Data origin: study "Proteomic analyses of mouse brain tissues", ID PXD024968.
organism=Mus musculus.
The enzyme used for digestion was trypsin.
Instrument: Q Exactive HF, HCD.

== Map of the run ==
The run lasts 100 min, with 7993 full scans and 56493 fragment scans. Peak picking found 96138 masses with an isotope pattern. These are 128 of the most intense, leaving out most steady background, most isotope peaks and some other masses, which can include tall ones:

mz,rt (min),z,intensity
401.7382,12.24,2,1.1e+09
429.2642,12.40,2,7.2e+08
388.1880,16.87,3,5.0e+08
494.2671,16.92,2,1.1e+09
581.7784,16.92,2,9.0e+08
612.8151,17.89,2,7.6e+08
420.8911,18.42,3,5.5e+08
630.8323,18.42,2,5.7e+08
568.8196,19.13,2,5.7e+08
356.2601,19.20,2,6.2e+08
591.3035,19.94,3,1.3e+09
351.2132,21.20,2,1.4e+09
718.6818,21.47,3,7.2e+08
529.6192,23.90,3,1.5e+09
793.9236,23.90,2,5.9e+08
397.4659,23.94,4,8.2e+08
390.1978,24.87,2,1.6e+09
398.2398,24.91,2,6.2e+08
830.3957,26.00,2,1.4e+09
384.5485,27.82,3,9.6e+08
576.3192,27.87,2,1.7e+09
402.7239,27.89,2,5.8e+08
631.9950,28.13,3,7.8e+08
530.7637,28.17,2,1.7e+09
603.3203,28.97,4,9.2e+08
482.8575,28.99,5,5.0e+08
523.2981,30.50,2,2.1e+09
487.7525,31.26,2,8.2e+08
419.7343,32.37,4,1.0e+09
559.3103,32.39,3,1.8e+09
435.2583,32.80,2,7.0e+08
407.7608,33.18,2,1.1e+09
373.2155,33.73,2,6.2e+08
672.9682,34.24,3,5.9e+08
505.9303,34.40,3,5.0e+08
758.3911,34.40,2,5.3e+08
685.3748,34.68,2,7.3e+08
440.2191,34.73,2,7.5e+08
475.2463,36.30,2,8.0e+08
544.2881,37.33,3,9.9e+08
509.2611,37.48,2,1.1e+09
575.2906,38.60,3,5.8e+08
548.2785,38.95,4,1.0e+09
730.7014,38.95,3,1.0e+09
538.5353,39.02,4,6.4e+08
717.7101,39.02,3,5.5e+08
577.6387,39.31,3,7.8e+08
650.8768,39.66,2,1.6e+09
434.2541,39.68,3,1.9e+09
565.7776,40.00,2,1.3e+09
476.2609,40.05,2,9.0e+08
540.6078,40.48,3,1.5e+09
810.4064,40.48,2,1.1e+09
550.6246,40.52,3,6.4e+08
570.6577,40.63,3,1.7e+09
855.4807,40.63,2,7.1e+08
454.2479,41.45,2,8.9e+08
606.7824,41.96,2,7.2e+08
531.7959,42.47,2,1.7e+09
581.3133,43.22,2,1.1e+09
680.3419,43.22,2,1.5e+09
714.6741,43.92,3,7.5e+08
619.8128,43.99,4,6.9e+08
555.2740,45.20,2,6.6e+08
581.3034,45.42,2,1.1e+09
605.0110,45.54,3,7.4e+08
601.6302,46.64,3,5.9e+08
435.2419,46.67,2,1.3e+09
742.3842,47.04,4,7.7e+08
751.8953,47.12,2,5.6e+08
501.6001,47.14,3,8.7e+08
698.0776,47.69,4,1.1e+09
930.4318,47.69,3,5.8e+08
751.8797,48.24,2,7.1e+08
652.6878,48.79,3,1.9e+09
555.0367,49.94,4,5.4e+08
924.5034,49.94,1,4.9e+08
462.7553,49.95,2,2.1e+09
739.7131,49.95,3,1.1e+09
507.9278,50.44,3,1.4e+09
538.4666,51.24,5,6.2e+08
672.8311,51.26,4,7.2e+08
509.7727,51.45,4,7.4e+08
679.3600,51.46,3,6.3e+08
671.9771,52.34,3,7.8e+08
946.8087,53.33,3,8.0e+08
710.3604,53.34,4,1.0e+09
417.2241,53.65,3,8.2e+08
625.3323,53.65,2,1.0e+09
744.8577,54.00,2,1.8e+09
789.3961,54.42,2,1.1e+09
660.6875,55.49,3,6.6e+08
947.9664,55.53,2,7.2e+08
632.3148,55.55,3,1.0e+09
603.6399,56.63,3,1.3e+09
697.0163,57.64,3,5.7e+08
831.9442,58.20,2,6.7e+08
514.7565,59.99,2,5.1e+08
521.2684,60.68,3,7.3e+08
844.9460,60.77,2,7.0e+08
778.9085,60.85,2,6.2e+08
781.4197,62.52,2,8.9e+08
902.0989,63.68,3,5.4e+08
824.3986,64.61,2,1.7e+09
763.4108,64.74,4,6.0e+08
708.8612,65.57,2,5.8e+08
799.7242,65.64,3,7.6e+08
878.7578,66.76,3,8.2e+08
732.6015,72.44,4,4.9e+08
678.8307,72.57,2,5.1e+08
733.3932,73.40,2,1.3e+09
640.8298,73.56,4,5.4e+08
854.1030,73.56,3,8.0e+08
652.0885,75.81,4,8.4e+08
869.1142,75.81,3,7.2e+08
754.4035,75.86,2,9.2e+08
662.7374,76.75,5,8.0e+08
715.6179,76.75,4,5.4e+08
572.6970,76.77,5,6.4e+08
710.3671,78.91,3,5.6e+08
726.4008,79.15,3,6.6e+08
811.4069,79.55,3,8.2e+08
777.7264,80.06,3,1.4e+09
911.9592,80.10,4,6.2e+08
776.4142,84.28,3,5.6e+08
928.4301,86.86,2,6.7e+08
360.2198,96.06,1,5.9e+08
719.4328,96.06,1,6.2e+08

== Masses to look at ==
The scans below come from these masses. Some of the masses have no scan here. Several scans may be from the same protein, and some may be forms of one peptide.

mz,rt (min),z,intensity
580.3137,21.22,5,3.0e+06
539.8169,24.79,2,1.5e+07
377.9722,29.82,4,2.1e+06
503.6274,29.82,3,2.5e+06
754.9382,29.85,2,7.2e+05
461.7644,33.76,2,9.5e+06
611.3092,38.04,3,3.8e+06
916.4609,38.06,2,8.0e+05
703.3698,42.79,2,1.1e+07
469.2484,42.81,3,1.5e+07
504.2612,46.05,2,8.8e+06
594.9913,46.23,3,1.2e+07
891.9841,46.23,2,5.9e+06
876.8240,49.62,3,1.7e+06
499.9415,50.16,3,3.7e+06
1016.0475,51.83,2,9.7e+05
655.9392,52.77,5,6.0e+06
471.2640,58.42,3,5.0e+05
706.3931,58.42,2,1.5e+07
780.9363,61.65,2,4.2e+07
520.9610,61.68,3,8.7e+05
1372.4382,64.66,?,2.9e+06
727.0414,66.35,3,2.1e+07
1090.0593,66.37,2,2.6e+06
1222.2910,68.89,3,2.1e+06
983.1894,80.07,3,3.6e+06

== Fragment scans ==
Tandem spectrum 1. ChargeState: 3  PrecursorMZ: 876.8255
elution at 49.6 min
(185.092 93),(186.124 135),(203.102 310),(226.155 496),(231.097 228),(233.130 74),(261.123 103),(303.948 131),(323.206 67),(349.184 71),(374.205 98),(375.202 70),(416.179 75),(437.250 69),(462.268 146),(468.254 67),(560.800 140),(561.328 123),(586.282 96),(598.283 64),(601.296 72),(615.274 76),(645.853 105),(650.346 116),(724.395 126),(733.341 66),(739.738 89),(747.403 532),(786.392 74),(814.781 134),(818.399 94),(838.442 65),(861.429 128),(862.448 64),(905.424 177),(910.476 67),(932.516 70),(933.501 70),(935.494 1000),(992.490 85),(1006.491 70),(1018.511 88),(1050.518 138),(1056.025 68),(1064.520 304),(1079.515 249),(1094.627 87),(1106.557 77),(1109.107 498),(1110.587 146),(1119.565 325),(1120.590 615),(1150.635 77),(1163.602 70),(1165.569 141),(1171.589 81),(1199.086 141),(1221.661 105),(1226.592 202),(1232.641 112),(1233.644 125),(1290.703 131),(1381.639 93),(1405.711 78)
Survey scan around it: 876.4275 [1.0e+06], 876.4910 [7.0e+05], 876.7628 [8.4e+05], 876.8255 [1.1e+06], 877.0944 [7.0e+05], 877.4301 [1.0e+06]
First choice: GKPKPSISWLKDGLPLKESEYVR picked at isotope +1 (high)
Protein: Titin (Ttn, A2ASS6)
Explained peaks: [(437.250, "y3"), (910.476, "y7"), (1120.590, "y9"), (560.800, "y9^2+"), (1290.703, "y11"), (645.853, "y11^2+"), (1405.711, "y12"), (1109.107, "y19^2+"), (1221.661, "y21^2+"), (814.781, "y21^3+"), (186.124, "b2"), (1094.627, "b10"), (323.206, "internal PKP")]

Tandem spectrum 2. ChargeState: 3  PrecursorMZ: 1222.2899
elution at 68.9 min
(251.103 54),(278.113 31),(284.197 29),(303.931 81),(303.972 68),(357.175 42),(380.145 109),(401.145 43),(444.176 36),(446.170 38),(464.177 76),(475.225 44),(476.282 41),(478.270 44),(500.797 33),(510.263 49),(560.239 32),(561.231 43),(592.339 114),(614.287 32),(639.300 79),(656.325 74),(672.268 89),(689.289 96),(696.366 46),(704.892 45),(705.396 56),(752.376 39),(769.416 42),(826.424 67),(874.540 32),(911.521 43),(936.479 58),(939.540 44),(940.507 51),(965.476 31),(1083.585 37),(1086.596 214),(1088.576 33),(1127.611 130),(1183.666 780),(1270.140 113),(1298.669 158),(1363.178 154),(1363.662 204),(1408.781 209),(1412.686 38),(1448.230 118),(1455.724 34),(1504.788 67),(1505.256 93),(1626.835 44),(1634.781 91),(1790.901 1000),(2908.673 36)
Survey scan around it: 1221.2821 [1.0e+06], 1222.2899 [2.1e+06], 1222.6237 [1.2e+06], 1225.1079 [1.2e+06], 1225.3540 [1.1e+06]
First choice: VLAENEIGIGEPC[+57.0215]ETTEPVKAAEVPAPIRDLSMK picked at isotope +1 (high)
Protein: Titin (Ttn, A2ASS6)
Explained peaks: [(478.270, "y4"), (1127.611, "y10"), (911.521, "y17^2+"), (1270.140, "y23^2+"), (1363.178, "y25^2+"), (1448.230, "y27^2+"), (1504.788, "y28^2+"), (284.197, "b3"), (656.325, "b6"), (769.416, "b7"), (826.424, "b8"), (1408.781, "y13-H2O"), (704.892, "y13-H2O^2+"), (510.263, "b5-NH3"), (639.300, "b6-NH3"), (752.376, "b7-NH3"), (357.175, "internal NEI"), (705.396, "y13-H2O^2+ isotope")]

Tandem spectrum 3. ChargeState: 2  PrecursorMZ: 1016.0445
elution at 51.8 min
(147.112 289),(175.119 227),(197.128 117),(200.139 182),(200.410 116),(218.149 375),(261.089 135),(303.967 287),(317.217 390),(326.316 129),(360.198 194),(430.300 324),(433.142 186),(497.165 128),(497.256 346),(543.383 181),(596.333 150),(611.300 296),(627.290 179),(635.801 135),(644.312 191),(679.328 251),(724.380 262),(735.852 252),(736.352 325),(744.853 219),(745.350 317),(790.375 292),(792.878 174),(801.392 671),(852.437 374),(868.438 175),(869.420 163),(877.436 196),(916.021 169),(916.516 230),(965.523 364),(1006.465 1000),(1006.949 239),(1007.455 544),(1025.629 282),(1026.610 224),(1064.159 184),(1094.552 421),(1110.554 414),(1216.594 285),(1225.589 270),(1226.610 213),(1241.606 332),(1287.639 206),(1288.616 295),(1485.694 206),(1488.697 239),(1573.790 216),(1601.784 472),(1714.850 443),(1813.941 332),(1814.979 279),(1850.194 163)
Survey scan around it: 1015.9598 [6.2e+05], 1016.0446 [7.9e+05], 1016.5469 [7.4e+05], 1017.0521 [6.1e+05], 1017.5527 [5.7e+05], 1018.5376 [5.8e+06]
First choice: AENRYGVSEPLASNIIVAK (very high)
Protein: Titin (Ttn, A2ASS6)
Explained peaks: [(147.112, "y1"), (218.149, "y2"), (317.217, "y3"), (430.300, "y4"), (543.383, "y5"), (1025.629, "y10"), (790.375, "b7"), (1006.465, "b9"), (1216.594, "b11"), (1287.639, "b12"), (644.312, "b12^2+"), (1488.697, "b14"), (744.853, "b14^2+"), (1601.784, "b15"), (801.392, "b15^2+"), (1714.850, "b16"), (1813.941, "b17"), (200.139, "y2-H2O"), (635.801, "b12-NH3^2+"), (679.328, "b13-NH3^2+"), (735.852, "b14-H2O^2+"), (736.352, "b14-NH3^2+"), (792.878, "b15-NH3^2+"), (1573.790, "a15"), (596.333, "internal PLASNI"), (745.350, "b14^2+ isotope")]

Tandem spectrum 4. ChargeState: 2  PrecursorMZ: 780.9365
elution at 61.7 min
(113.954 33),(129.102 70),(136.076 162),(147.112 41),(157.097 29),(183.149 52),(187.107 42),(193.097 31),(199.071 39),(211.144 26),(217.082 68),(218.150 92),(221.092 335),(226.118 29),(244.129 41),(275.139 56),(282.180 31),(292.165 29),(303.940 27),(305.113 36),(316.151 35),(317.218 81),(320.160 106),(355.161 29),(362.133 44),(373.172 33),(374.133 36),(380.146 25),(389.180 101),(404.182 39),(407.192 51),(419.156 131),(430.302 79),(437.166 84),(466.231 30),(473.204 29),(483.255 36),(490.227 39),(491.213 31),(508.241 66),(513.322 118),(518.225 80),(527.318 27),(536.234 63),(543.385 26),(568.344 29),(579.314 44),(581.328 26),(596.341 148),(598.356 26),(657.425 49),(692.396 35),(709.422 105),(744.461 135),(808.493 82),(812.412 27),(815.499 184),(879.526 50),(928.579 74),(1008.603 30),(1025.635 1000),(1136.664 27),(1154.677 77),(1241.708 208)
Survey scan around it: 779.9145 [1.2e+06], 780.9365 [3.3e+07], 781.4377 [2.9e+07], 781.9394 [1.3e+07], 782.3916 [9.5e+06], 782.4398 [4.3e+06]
Against scan 3, the neutral mass is about 470.22 Da lighter. The peaks in common include scan 3's y1, y2, y3, y4, y5 and y10. Shifted by that mass: scan 3's b7 to 320.160 (b3 here).
First choice: YGVSEPLASNIIVAK (very high)
Protein: Titin (Ttn, A2ASS6)
Explained peaks: [(147.112, "y1"), (218.150, "y2"), (317.218, "y3"), (430.302, "y4"), (543.385, "y5"), (657.425, "y6"), (744.461, "y7"), (815.499, "y8"), (928.579, "y9"), (1025.635, "y10"), (513.322, "y10^2+"), (1154.677, "y11"), (1241.708, "y12"), (221.092, "b2"), (320.160, "b3"), (407.192, "b4"), (536.234, "b5"), (129.102, "y1-H2O"), (1008.603, "y10-NH3"), (1136.664, "y11-H2O"), (389.180, "b4-H2O"), (518.225, "b5-H2O"), (193.097, "a2"), (292.165, "a3"), (508.241, "a5"), (157.097, "internal GV"), (183.149, "internal PL-CO"), (187.107, "internal VS"), (199.071, "internal SE-H2O"), (211.144, "internal PL"), (217.082, "internal SE"), (226.118, "internal GVS-H2O"), (244.129, "internal GVS"), (282.180, "internal PLA"), (316.151, "internal VSE"), (373.172, "internal GVSE"), (483.255, "internal PLASN"), (596.341, "internal PLASNI"), (136.076, "imm. Y")]

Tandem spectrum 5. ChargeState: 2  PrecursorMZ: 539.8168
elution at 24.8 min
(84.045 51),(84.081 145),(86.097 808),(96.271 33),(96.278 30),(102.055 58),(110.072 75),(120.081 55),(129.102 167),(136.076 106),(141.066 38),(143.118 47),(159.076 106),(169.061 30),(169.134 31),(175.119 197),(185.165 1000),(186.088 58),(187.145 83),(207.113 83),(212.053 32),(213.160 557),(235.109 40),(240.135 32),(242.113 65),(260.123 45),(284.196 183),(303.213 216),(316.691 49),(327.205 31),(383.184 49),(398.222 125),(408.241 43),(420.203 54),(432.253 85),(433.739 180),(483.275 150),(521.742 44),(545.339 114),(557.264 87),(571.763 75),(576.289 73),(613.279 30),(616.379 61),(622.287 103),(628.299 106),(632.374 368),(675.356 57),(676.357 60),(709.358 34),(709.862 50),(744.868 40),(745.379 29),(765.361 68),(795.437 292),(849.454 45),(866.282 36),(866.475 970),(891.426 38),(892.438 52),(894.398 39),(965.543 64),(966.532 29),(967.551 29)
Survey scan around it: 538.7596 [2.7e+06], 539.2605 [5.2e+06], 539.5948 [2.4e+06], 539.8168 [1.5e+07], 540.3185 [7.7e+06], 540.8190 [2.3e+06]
First choice: IVAYSIEKR (very high)
Protein: Titin (Ttn, A2ASS6)
Explained peaks: [(175.119, "y1"), (303.213, "y2"), (432.253, "y3"), (545.339, "y4"), (632.374, "y5"), (316.691, "y5^2+"), (795.437, "y6"), (398.222, "y6^2+"), (866.475, "y7"), (433.739, "y7^2+"), (965.543, "y8"), (483.275, "y8^2+"), (213.160, "b2"), (284.196, "b3"), (849.454, "y7-NH3"), (185.165, "a2"), (207.113, "internal AY-CO"), (235.109, "internal AY"), (84.045, "imm. E-H2O"), (84.081, "imm. K-NH3"), (86.097, "imm. L/I"), (102.055, "imm. E"), (136.076, "imm. Y")]
Another precursor seems to contribute: TGTITTFEHAHNMR [z=3] - b2 159.076, b3 260.123, y3 420.203, y4 557.264, y5 628.299, y6 765.361, y7 894.398

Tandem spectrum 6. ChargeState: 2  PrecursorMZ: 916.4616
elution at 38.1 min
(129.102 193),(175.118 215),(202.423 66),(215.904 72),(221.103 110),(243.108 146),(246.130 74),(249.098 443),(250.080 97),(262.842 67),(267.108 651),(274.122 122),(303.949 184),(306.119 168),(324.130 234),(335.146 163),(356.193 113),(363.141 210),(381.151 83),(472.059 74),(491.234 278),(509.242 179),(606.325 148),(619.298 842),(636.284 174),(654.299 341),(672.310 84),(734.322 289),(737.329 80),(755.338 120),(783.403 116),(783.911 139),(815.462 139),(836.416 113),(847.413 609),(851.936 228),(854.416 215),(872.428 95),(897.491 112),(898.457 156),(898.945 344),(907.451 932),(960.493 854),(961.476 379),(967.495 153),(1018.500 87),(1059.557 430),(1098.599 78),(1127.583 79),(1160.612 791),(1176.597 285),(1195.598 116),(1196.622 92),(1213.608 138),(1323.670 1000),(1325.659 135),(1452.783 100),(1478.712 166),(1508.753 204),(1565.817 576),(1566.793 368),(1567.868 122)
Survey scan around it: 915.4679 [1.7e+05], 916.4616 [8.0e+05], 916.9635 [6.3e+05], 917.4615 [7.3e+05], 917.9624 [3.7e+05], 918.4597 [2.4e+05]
First choice: EHGGKYTVILDNAVC[+57.0215]R (very high)
Protein: Titin (Ttn, A2ASS6)
Explained peaks: [(175.118, "y1"), (335.146, "y2"), (619.298, "y5"), (734.322, "y6"), (847.413, "y7"), (960.493, "y8"), (1059.557, "y9"), (1160.612, "y10"), (1323.670, "y11"), (1565.817, "y14"), (783.403, "y14^2+"), (851.936, "y15^2+"), (267.108, "b2"), (324.130, "b3"), (381.151, "b4"), (509.242, "b5"), (672.310, "b6"), (872.428, "b8"), (1098.599, "b10"), (1213.608, "b11"), (249.098, "b2-H2O"), (306.119, "b3-H2O"), (363.141, "b4-H2O"), (491.234, "b5-H2O"), (654.299, "b6-H2O"), (755.338, "b7-H2O"), (854.416, "b8-H2O"), (967.495, "b9-H2O"), (1195.598, "b11-H2O"), (907.451, "p-H2O^2+"), (783.911, "y14^2+ isotope")]

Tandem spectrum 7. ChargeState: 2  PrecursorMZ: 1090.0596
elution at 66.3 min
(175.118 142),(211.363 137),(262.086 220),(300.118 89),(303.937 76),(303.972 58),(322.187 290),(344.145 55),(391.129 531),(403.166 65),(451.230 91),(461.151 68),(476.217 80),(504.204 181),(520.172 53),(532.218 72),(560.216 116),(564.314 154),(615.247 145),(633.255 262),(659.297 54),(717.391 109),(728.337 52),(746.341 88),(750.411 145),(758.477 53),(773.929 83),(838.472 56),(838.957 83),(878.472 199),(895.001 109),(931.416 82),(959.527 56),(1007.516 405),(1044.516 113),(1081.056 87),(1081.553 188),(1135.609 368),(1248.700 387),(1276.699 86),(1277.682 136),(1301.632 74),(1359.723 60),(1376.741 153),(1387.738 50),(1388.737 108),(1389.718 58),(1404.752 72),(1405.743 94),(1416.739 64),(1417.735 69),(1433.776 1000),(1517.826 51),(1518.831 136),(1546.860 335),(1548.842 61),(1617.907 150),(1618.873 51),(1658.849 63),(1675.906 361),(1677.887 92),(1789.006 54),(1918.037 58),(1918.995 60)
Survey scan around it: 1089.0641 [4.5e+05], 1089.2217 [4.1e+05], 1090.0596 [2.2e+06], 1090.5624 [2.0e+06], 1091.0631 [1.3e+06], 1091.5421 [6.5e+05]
First choice: TC[+57.0215]EIEIGQLKEQSVLEFR (very high)
Protein: Titin (Ttn, A2ASS6)
Explained peaks: [(175.118, "y1"), (322.187, "y2"), (451.230, "y3"), (564.314, "y4"), (750.411, "y6"), (878.472, "y7"), (1007.516, "y8"), (1135.609, "y9"), (1248.700, "y10"), (1376.741, "y11"), (1433.776, "y12"), (717.391, "y12^2+"), (1546.860, "y13"), (773.929, "y13^2+"), (1675.906, "y14"), (1789.006, "y15"), (895.001, "y15^2+"), (1918.037, "y16"), (959.527, "y16^2+"), (262.086, "b2"), (391.129, "b3"), (504.204, "b4"), (633.255, "b5"), (746.341, "b6"), (931.416, "b8"), (1044.516, "b9"), (1301.632, "b11"), (1359.723, "y11-NH3"), (1416.739, "y12-NH3"), (1658.849, "y14-NH3"), (615.247, "b5-H2O"), (728.337, "b6-H2O"), (476.217, "a4"), (1081.056, "p-H2O^2+"), (1081.553, "p-NH3^2+"), (403.166, "internal C[+57.0215]EI"), (1417.735, "y12-NH3 isotope")]

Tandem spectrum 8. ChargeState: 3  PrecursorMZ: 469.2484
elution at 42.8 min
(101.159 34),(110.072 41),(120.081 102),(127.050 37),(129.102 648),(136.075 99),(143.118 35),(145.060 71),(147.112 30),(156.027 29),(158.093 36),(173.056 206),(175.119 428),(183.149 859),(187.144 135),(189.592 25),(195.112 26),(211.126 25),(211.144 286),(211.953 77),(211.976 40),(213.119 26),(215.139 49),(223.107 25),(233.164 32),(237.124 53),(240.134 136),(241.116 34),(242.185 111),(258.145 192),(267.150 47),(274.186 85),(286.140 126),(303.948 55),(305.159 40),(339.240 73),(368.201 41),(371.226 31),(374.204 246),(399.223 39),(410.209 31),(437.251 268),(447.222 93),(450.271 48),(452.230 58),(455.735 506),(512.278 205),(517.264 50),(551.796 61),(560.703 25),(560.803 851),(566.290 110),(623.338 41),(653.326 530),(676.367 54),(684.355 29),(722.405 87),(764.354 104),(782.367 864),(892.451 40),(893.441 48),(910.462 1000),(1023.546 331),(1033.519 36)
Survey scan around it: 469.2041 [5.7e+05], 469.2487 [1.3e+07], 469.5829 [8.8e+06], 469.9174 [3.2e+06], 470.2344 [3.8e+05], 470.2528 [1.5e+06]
First choice: DGLPLKESEYVR (very high)
Protein: Titin (Ttn, A2ASS6)
Explained peaks: [(175.119, "y1"), (274.186, "y2"), (437.251, "y3"), (566.290, "y4"), (653.326, "y5"), (782.367, "y6"), (910.462, "y7"), (455.735, "y7^2+"), (1023.546, "y8"), (512.278, "y8^2+"), (560.803, "y9^2+"), (374.204, "y9^3+"), (173.056, "b2"), (286.140, "b3"), (158.093, "y1-NH3"), (764.354, "y6-H2O"), (892.451, "y7-H2O"), (893.441, "y7-NH3"), (447.222, "y7-NH3^2+"), (551.796, "y9-H2O^2+"), (368.201, "b7-H2O^2+"), (145.060, "a2"), (258.145, "a3"), (183.149, "internal LP-CO"), (211.144, "internal LP"), (242.185, "internal LK"), (339.240, "internal PLK"), (371.226, "internal LKE"), (684.355, "internal PLKESE"), (136.075, "imm. Y")]

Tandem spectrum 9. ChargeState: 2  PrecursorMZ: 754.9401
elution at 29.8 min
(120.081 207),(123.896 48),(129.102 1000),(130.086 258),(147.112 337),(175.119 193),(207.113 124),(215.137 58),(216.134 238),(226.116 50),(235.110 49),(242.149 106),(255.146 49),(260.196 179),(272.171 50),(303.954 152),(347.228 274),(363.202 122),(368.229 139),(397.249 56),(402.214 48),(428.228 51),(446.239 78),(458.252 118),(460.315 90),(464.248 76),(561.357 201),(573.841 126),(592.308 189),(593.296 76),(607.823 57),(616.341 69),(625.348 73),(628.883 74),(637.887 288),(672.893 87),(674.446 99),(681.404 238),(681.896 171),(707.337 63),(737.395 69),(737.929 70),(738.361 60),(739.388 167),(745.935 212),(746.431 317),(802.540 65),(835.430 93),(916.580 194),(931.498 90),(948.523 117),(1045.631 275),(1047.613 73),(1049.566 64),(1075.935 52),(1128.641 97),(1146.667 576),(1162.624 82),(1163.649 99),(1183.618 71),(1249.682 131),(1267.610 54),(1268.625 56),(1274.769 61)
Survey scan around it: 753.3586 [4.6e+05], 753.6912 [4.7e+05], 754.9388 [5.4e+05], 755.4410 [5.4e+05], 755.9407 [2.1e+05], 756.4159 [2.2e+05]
First choice: FSKTENKITLSIK (very high)
Protein: Titin (Ttn, A2ASS6)
Explained peaks: [(147.112, "y1"), (260.196, "y2"), (347.228, "y3"), (460.315, "y4"), (561.357, "y5"), (674.446, "y6"), (802.540, "y7"), (916.580, "y8"), (1045.631, "y9"), (1146.667, "y10"), (573.841, "y10^2+"), (1274.769, "y11"), (637.887, "y11^2+"), (681.404, "y12^2+"), (235.110, "b2"), (363.202, "b3"), (464.248, "b4"), (593.296, "b5"), (707.337, "b6"), (835.430, "b7"), (948.523, "b8"), (1049.566, "b9"), (1162.624, "b10"), (1249.682, "b11"), (625.348, "b11^2+"), (681.896, "b12^2+"), (129.102, "y1-H2O"), (130.086, "y1-NH3"), (1128.641, "y10-H2O"), (628.883, "y11-H2O^2+"), (672.893, "y12-NH3^2+"), (446.239, "b4-H2O"), (931.498, "b8-NH3"), (616.341, "b11-H2O^2+"), (207.113, "a2"), (745.935, "p-H2O^2+"), (746.431, "p-NH3^2+"), (215.137, "internal IT"), (216.134, "internal SK"), (120.081, "imm. F")]

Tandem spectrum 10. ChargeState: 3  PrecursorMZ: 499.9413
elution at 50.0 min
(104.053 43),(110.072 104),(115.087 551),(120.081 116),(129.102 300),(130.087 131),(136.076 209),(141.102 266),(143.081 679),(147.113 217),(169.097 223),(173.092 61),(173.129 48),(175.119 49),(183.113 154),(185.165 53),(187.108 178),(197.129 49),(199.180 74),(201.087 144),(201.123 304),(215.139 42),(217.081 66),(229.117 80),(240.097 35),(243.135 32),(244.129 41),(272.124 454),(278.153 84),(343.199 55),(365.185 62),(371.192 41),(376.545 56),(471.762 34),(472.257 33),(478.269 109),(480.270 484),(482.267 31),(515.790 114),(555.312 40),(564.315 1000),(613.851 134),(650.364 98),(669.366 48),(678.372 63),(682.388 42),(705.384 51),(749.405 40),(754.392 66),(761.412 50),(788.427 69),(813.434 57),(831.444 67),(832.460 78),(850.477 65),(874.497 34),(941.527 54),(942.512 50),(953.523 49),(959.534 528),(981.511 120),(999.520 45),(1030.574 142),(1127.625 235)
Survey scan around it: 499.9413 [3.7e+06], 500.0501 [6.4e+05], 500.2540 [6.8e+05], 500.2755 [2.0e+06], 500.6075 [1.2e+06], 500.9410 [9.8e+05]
First choice: AAEVPAPIRDLSMK (very high)
Protein: Titin (Ttn, A2ASS6)
Explained peaks: [(147.113, "y1"), (278.153, "y2"), (365.185, "y3"), (478.269, "y4"), (959.534, "y8"), (480.270, "y8^2+"), (1030.574, "y9"), (515.790, "y9^2+"), (1127.625, "y10"), (564.315, "y10^2+"), (613.851, "y11^2+"), (678.372, "y12^2+"), (143.081, "b2"), (272.124, "b3"), (371.192, "b4"), (129.102, "y1-H2O"), (130.087, "y1-NH3"), (941.527, "y8-H2O"), (942.512, "y8-NH3"), (471.762, "y8-NH3^2+"), (555.312, "y10-H2O^2+"), (669.366, "y12-H2O^2+"), (115.087, "a2"), (244.129, "a3"), (343.199, "a4"), (749.405, "p^2+"), (141.102, "internal PA-CO"), (169.097, "internal PA"), (173.092, "internal AE-CO"), (173.129, "internal LS-CO"), (183.113, "internal LS-H2O"), (197.129, "internal VP"), (201.087, "internal AE"), (201.123, "internal LS"), (229.117, "internal EV"), (650.364, "internal PAPIRD"), (682.388, "internal PIRDLS"), (104.053, "imm. M")]

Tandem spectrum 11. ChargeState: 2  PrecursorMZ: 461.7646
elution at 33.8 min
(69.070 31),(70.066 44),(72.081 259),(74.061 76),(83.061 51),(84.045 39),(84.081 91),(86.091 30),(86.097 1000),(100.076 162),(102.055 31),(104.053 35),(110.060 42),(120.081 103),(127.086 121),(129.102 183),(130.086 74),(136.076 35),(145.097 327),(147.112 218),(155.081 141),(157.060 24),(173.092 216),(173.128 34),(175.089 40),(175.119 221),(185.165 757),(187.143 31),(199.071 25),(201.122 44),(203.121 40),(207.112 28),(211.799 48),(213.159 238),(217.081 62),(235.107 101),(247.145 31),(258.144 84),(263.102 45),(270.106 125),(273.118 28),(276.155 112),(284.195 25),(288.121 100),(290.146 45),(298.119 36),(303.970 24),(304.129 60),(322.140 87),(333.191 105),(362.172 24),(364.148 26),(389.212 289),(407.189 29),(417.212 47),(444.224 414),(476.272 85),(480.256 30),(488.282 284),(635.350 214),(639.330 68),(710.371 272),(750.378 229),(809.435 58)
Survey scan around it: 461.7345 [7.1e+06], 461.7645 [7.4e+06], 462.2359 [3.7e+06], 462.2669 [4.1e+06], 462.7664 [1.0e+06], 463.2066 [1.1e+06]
Relative to scan 5, the neutral mass is about 156.10 Da lighter. The peaks in common include scan 5's b2 and b3. Shifted by that mass: scan 5's y2 to 147.112 (y1 here), y3 to 276.155 (y2 here), y5 to 476.272 (y4 here), y6 to 639.330 (y5 here), y7 to 710.371 (y6 here).
First choice: IVAYSIEK (very high)
Protein: Titin (Ttn, A2ASS6)
Explained peaks: [(147.112, "y1"), (276.155, "y2"), (476.272, "y4"), (639.330, "y5"), (710.371, "y6"), (809.435, "y7"), (213.159, "b2"), (284.195, "b3"), (129.102, "y1-H2O"), (130.086, "y1-NH3"), (258.144, "y2-H2O"), (185.165, "a2"), (173.128, "internal SI-CO"), (201.122, "internal SI"), (207.112, "internal AY-CO"), (235.107, "internal AY"), (304.129, "internal AYS-H2O"), (322.140, "internal AYS"), (72.081, "imm. V"), (84.045, "imm. E-H2O"), (84.081, "imm. K-NH3"), (86.097, "imm. L/I"), (102.055, "imm. E"), (136.076, "imm. Y")]
Another precursor seems to contribute: ATDFVVDR [z=2] - b2 173.092, y1 175.119, b3 288.121, y2 290.146, y3 389.212, y4 488.282, y5 635.350, y6 750.378

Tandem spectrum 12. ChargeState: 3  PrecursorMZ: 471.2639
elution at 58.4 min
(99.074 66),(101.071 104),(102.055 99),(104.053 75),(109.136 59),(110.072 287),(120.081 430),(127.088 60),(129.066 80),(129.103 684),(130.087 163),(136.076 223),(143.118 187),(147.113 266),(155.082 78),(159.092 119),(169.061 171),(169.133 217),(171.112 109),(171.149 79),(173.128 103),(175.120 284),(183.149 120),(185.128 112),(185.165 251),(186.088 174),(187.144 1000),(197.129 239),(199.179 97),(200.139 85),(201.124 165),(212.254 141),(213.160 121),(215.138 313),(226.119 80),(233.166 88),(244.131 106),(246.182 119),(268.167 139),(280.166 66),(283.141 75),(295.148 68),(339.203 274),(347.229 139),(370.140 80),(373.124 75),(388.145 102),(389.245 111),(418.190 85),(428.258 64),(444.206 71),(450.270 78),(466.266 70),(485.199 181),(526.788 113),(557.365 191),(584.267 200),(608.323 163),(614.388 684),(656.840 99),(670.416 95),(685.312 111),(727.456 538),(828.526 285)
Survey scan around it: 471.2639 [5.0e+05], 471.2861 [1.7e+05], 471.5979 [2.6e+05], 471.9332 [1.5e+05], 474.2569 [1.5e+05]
First choice: GQSDPVTIGPLTVK (very high)
Protein: Titin (Ttn, A2ASS6)
Explained peaks: [(147.113, "y1"), (246.182, "y2"), (347.229, "y3"), (557.365, "y5"), (614.388, "y6"), (828.526, "y8"), (186.088, "b2"), (388.145, "b4"), (485.199, "b5"), (584.267, "b6"), (685.312, "b7"), (129.103, "y1-H2O"), (130.087, "y1-NH3"), (169.061, "b2-NH3"), (370.140, "b4-H2O"), (268.167, "internal IGP"), (101.071, "imm. Q")]

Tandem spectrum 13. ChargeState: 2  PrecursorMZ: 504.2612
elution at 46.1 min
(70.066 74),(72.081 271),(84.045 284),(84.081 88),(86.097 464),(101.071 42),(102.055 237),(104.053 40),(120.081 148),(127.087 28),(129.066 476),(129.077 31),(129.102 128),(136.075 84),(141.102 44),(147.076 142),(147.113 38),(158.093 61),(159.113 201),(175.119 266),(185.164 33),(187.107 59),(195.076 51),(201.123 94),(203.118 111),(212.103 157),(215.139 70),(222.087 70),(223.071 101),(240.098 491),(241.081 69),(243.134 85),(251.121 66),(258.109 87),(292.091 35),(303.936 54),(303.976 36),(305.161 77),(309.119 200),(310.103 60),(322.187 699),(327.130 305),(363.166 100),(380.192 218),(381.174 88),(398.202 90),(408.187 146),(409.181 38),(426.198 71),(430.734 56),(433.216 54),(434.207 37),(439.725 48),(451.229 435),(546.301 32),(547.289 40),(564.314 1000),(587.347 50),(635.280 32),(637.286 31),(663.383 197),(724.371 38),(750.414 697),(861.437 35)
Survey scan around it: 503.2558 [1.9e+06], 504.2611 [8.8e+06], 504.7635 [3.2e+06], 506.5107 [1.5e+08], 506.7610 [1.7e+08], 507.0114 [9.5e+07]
Against scan 7, this peptide measures about 1171.60 Da lighter. Shared peaks include scan 7's y1, y2, y3, y4 and y6.
First choice: EQSVLEFR (very high)
Protein: Titin (Ttn, A2ASS6)
Explained peaks: [(175.119, "y1"), (322.187, "y2"), (451.229, "y3"), (564.314, "y4"), (663.383, "y5"), (750.414, "y6"), (258.109, "b2"), (158.093, "y1-NH3"), (305.161, "y2-NH3"), (433.216, "y3-H2O"), (434.207, "y3-NH3"), (546.301, "y4-H2O"), (547.289, "y4-NH3"), (430.734, "y7-H2O^2+"), (240.098, "b2-H2O"), (241.081, "b2-NH3"), (327.130, "b3-H2O"), (426.198, "b4-H2O"), (102.055, "a1"), (159.113, "internal SV-CO"), (187.107, "internal SV"), (215.139, "internal LE-CO"), (243.134, "internal LE"), (72.081, "imm. V"), (84.045, "imm. E-H2O"), (86.097, "imm. L/I"), (101.071, "imm. Q"), (120.081, "imm. F")]

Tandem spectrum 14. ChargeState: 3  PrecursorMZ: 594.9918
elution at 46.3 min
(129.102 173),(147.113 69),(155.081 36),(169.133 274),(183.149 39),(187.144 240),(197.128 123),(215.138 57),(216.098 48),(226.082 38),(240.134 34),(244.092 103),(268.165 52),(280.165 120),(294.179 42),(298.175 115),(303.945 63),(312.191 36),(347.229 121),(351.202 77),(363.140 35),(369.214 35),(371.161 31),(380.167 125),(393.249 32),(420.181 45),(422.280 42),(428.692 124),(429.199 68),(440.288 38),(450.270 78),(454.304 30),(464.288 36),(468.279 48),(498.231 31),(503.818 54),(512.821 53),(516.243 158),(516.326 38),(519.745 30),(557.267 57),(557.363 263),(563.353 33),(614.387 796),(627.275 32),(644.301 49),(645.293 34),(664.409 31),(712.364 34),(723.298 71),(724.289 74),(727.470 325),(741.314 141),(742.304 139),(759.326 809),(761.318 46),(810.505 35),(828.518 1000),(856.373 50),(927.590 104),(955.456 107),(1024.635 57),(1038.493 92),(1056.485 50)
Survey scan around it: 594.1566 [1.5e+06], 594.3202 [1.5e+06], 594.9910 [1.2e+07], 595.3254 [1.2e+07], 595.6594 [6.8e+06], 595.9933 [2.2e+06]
Relative to scan 12, the neutral mass is about 371.18 Da heavier. Recurring here: scan 12's y1, y3, y5, y6 and y8. Moved by the same mass: scan 12's b2 to 557.267 (b5 here), b4 to 759.326 (b7 here), b5 to 856.373 (b8 here), b6 to 955.456 (b9 here), b7 to 1056.485 (b10 here).
First choice: NEKGQSDPVTIGPLTVK (very high)
Protein: Titin (Ttn, A2ASS6)
Explained peaks: [(147.113, "y1"), (347.229, "y3"), (557.363, "y5"), (614.387, "y6"), (727.470, "y7"), (828.518, "y8"), (927.590, "y9"), (464.288, "y9^2+"), (1024.635, "y10"), (512.821, "y10^2+"), (244.092, "b2"), (557.267, "b5"), (644.301, "b6"), (759.326, "b7"), (380.167, "b7^2+"), (856.373, "b8"), (428.692, "b8^2+"), (955.456, "b9"), (1056.485, "b10"), (129.102, "y1-H2O"), (810.505, "y8-H2O"), (503.818, "y10-H2O^2+"), (226.082, "b2-H2O"), (627.275, "b6-NH3"), (741.314, "b7-H2O"), (742.304, "b7-NH3"), (371.161, "b7-H2O^2+"), (420.181, "b8-NH3^2+"), (1038.493, "b10-H2O"), (519.745, "b10-H2O^2+"), (216.098, "a2"), (155.081, "internal GP"), (169.133, "internal PV-CO"), (187.144, "internal TI-CO"), (197.128, "internal PV"), (215.138, "internal TI"), (268.165, "internal IGP"), (280.165, "internal PVT-H2O"), (294.179, "internal PLT-H2O"), (298.175, "internal PVT"), (312.191, "internal PLT"), (369.214, "internal TIGP"), (468.279, "internal PVTIG")]

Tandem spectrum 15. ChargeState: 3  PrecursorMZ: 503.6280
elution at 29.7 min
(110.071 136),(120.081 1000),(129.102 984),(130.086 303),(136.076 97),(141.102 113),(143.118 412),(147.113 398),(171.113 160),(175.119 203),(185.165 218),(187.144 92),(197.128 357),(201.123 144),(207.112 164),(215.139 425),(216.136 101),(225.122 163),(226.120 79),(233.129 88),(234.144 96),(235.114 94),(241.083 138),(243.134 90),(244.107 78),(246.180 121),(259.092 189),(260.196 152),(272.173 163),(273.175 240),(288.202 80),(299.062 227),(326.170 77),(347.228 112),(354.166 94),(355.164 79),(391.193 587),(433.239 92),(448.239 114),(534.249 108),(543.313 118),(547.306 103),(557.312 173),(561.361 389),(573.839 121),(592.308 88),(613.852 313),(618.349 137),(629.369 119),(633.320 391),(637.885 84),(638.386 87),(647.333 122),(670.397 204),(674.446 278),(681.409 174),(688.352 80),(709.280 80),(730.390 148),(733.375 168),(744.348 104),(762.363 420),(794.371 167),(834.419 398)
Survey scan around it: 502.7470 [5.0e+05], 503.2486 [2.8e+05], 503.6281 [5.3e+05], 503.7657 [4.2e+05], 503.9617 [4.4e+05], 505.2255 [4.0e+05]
The same neutral mass as scan 9, in a different charge state and at about the same time. Shared peaks include that scan's y1, y2, y3, y5, y6, y10^2+, y11^2+ and y12^2+.
First choice: FSKTENKITLSIK (very high)
Protein: Titin (Ttn, A2ASS6)
Explained peaks: [(147.113, "y1"), (260.196, "y2"), (347.228, "y3"), (561.361, "y5"), (674.446, "y6"), (573.839, "y10^2+"), (637.885, "y11^2+"), (681.409, "y12^2+"), (354.166, "b6^2+"), (129.102, "y1-H2O"), (130.086, "y1-NH3"), (629.369, "y11-NH3^2+"), (207.112, "a2"), (120.081, "imm. F"), (638.386, "y11^2+ isotope")]
Another precursor seems to contribute: AVTDAVSDVK [z=2] - b2 171.113, y2 246.180, y4 448.239, y5 547.306, y6 618.349, y7 733.375, y8 834.419

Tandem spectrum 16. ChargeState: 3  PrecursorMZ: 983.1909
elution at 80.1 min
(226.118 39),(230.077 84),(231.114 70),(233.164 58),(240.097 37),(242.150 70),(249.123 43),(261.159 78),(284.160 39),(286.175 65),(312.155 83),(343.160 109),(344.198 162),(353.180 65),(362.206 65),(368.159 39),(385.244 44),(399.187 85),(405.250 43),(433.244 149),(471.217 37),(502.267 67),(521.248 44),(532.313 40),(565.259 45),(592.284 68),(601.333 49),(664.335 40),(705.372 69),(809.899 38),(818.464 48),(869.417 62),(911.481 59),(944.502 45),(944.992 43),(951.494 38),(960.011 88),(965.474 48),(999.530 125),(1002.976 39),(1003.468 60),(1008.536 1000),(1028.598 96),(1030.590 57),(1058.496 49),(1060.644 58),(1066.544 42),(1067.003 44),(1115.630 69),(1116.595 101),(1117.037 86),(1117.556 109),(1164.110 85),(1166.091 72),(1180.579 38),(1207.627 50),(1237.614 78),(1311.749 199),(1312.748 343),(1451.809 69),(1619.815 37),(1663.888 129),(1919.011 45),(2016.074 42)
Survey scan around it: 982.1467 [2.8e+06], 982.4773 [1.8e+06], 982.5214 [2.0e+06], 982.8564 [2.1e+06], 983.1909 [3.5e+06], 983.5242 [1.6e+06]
First choice: FTLAVSPVDPPGTPDYIDVTRETITLK picked at isotope +2 (high)
Protein: Titin (Ttn, A2ASS6)
Explained peaks: [(1060.644, "y9"), (1451.809, "y12"), (1663.888, "y14"), (911.481, "y16^2+"), (1919.011, "y17"), (960.011, "y17^2+"), (2016.074, "y18"), (1008.536, "y18^2+"), (1164.110, "y21^2+"), (1207.627, "y22^2+"), (249.123, "b2"), (362.206, "b3"), (433.244, "b4"), (532.313, "b5"), (951.494, "y17-NH3^2+"), (999.530, "y18-H2O^2+"), (231.114, "b2-H2O"), (344.198, "b3-H2O"), (601.333, "b6-H2O"), (405.250, "a4"), (284.160, "internal VSP"), (286.175, "internal TLA"), (312.155, "internal PVD"), (353.180, "internal PPGT"), (385.244, "internal TLAV"), (399.187, "internal SPVD"), (565.259, "internal PPGTPD")]

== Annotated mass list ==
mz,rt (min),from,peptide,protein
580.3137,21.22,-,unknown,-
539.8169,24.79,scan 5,IVAYSIEKR,Ttn
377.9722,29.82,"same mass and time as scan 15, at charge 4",FSKTENKITLSIK,Ttn
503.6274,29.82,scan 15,FSKTENKITLSIK,Ttn
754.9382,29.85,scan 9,FSKTENKITLSIK,Ttn
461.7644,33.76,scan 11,IVAYSIEK,Ttn
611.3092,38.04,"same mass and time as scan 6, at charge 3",EHGGKYTVILDNAVC[+57.0215]R,Ttn
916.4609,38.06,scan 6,EHGGKYTVILDNAVC[+57.0215]R,Ttn
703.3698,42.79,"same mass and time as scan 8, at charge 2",DGLPLKESEYVR,Ttn
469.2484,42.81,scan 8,DGLPLKESEYVR,Ttn
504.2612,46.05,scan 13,EQSVLEFR,Ttn
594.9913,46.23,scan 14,NEKGQSDPVTIGPLTVK,Ttn
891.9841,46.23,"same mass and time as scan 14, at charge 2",NEKGQSDPVTIGPLTVK,Ttn
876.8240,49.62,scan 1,GKPKPSISWLKDGLPLKESEYVR picked at isotope +1,Ttn
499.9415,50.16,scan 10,AAEVPAPIRDLSMK,Ttn
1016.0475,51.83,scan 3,AENRYGVSEPLASNIIVAK,Ttn
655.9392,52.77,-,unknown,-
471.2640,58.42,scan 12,GQSDPVTIGPLTVK,Ttn
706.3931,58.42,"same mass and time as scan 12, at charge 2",GQSDPVTIGPLTVK,Ttn
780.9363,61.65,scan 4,YGVSEPLASNIIVAK,Ttn
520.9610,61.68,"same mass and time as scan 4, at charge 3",YGVSEPLASNIIVAK,Ttn
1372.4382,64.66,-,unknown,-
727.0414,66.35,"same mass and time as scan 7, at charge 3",TC[+57.0215]EIEIGQLKEQSVLEFR,Ttn
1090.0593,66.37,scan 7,TC[+57.0215]EIEIGQLKEQSVLEFR,Ttn
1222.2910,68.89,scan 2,VLAENEIGIGEPC[+57.0215]ETTEPVKAAEVPAPIRDLSMK picked at isotope +1,Ttn
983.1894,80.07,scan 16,FTLAVSPVDPPGTPDYIDVTRETITLK picked at isotope +2,Ttn

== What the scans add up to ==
- Scans 1, 2, 3, 4, 5, 6, 7, 8, 9, 10, 11, 12, 13, 14, 15 and 16: 15 peptides of Titin (Ttn, A2ASS6). These scans cover residues 29228-29261, 29306-29323, 29328-29344, 29378-29413, 29418-29433, 29522-29540, 29637-29663 and 29675-29683 of its 35213 residues.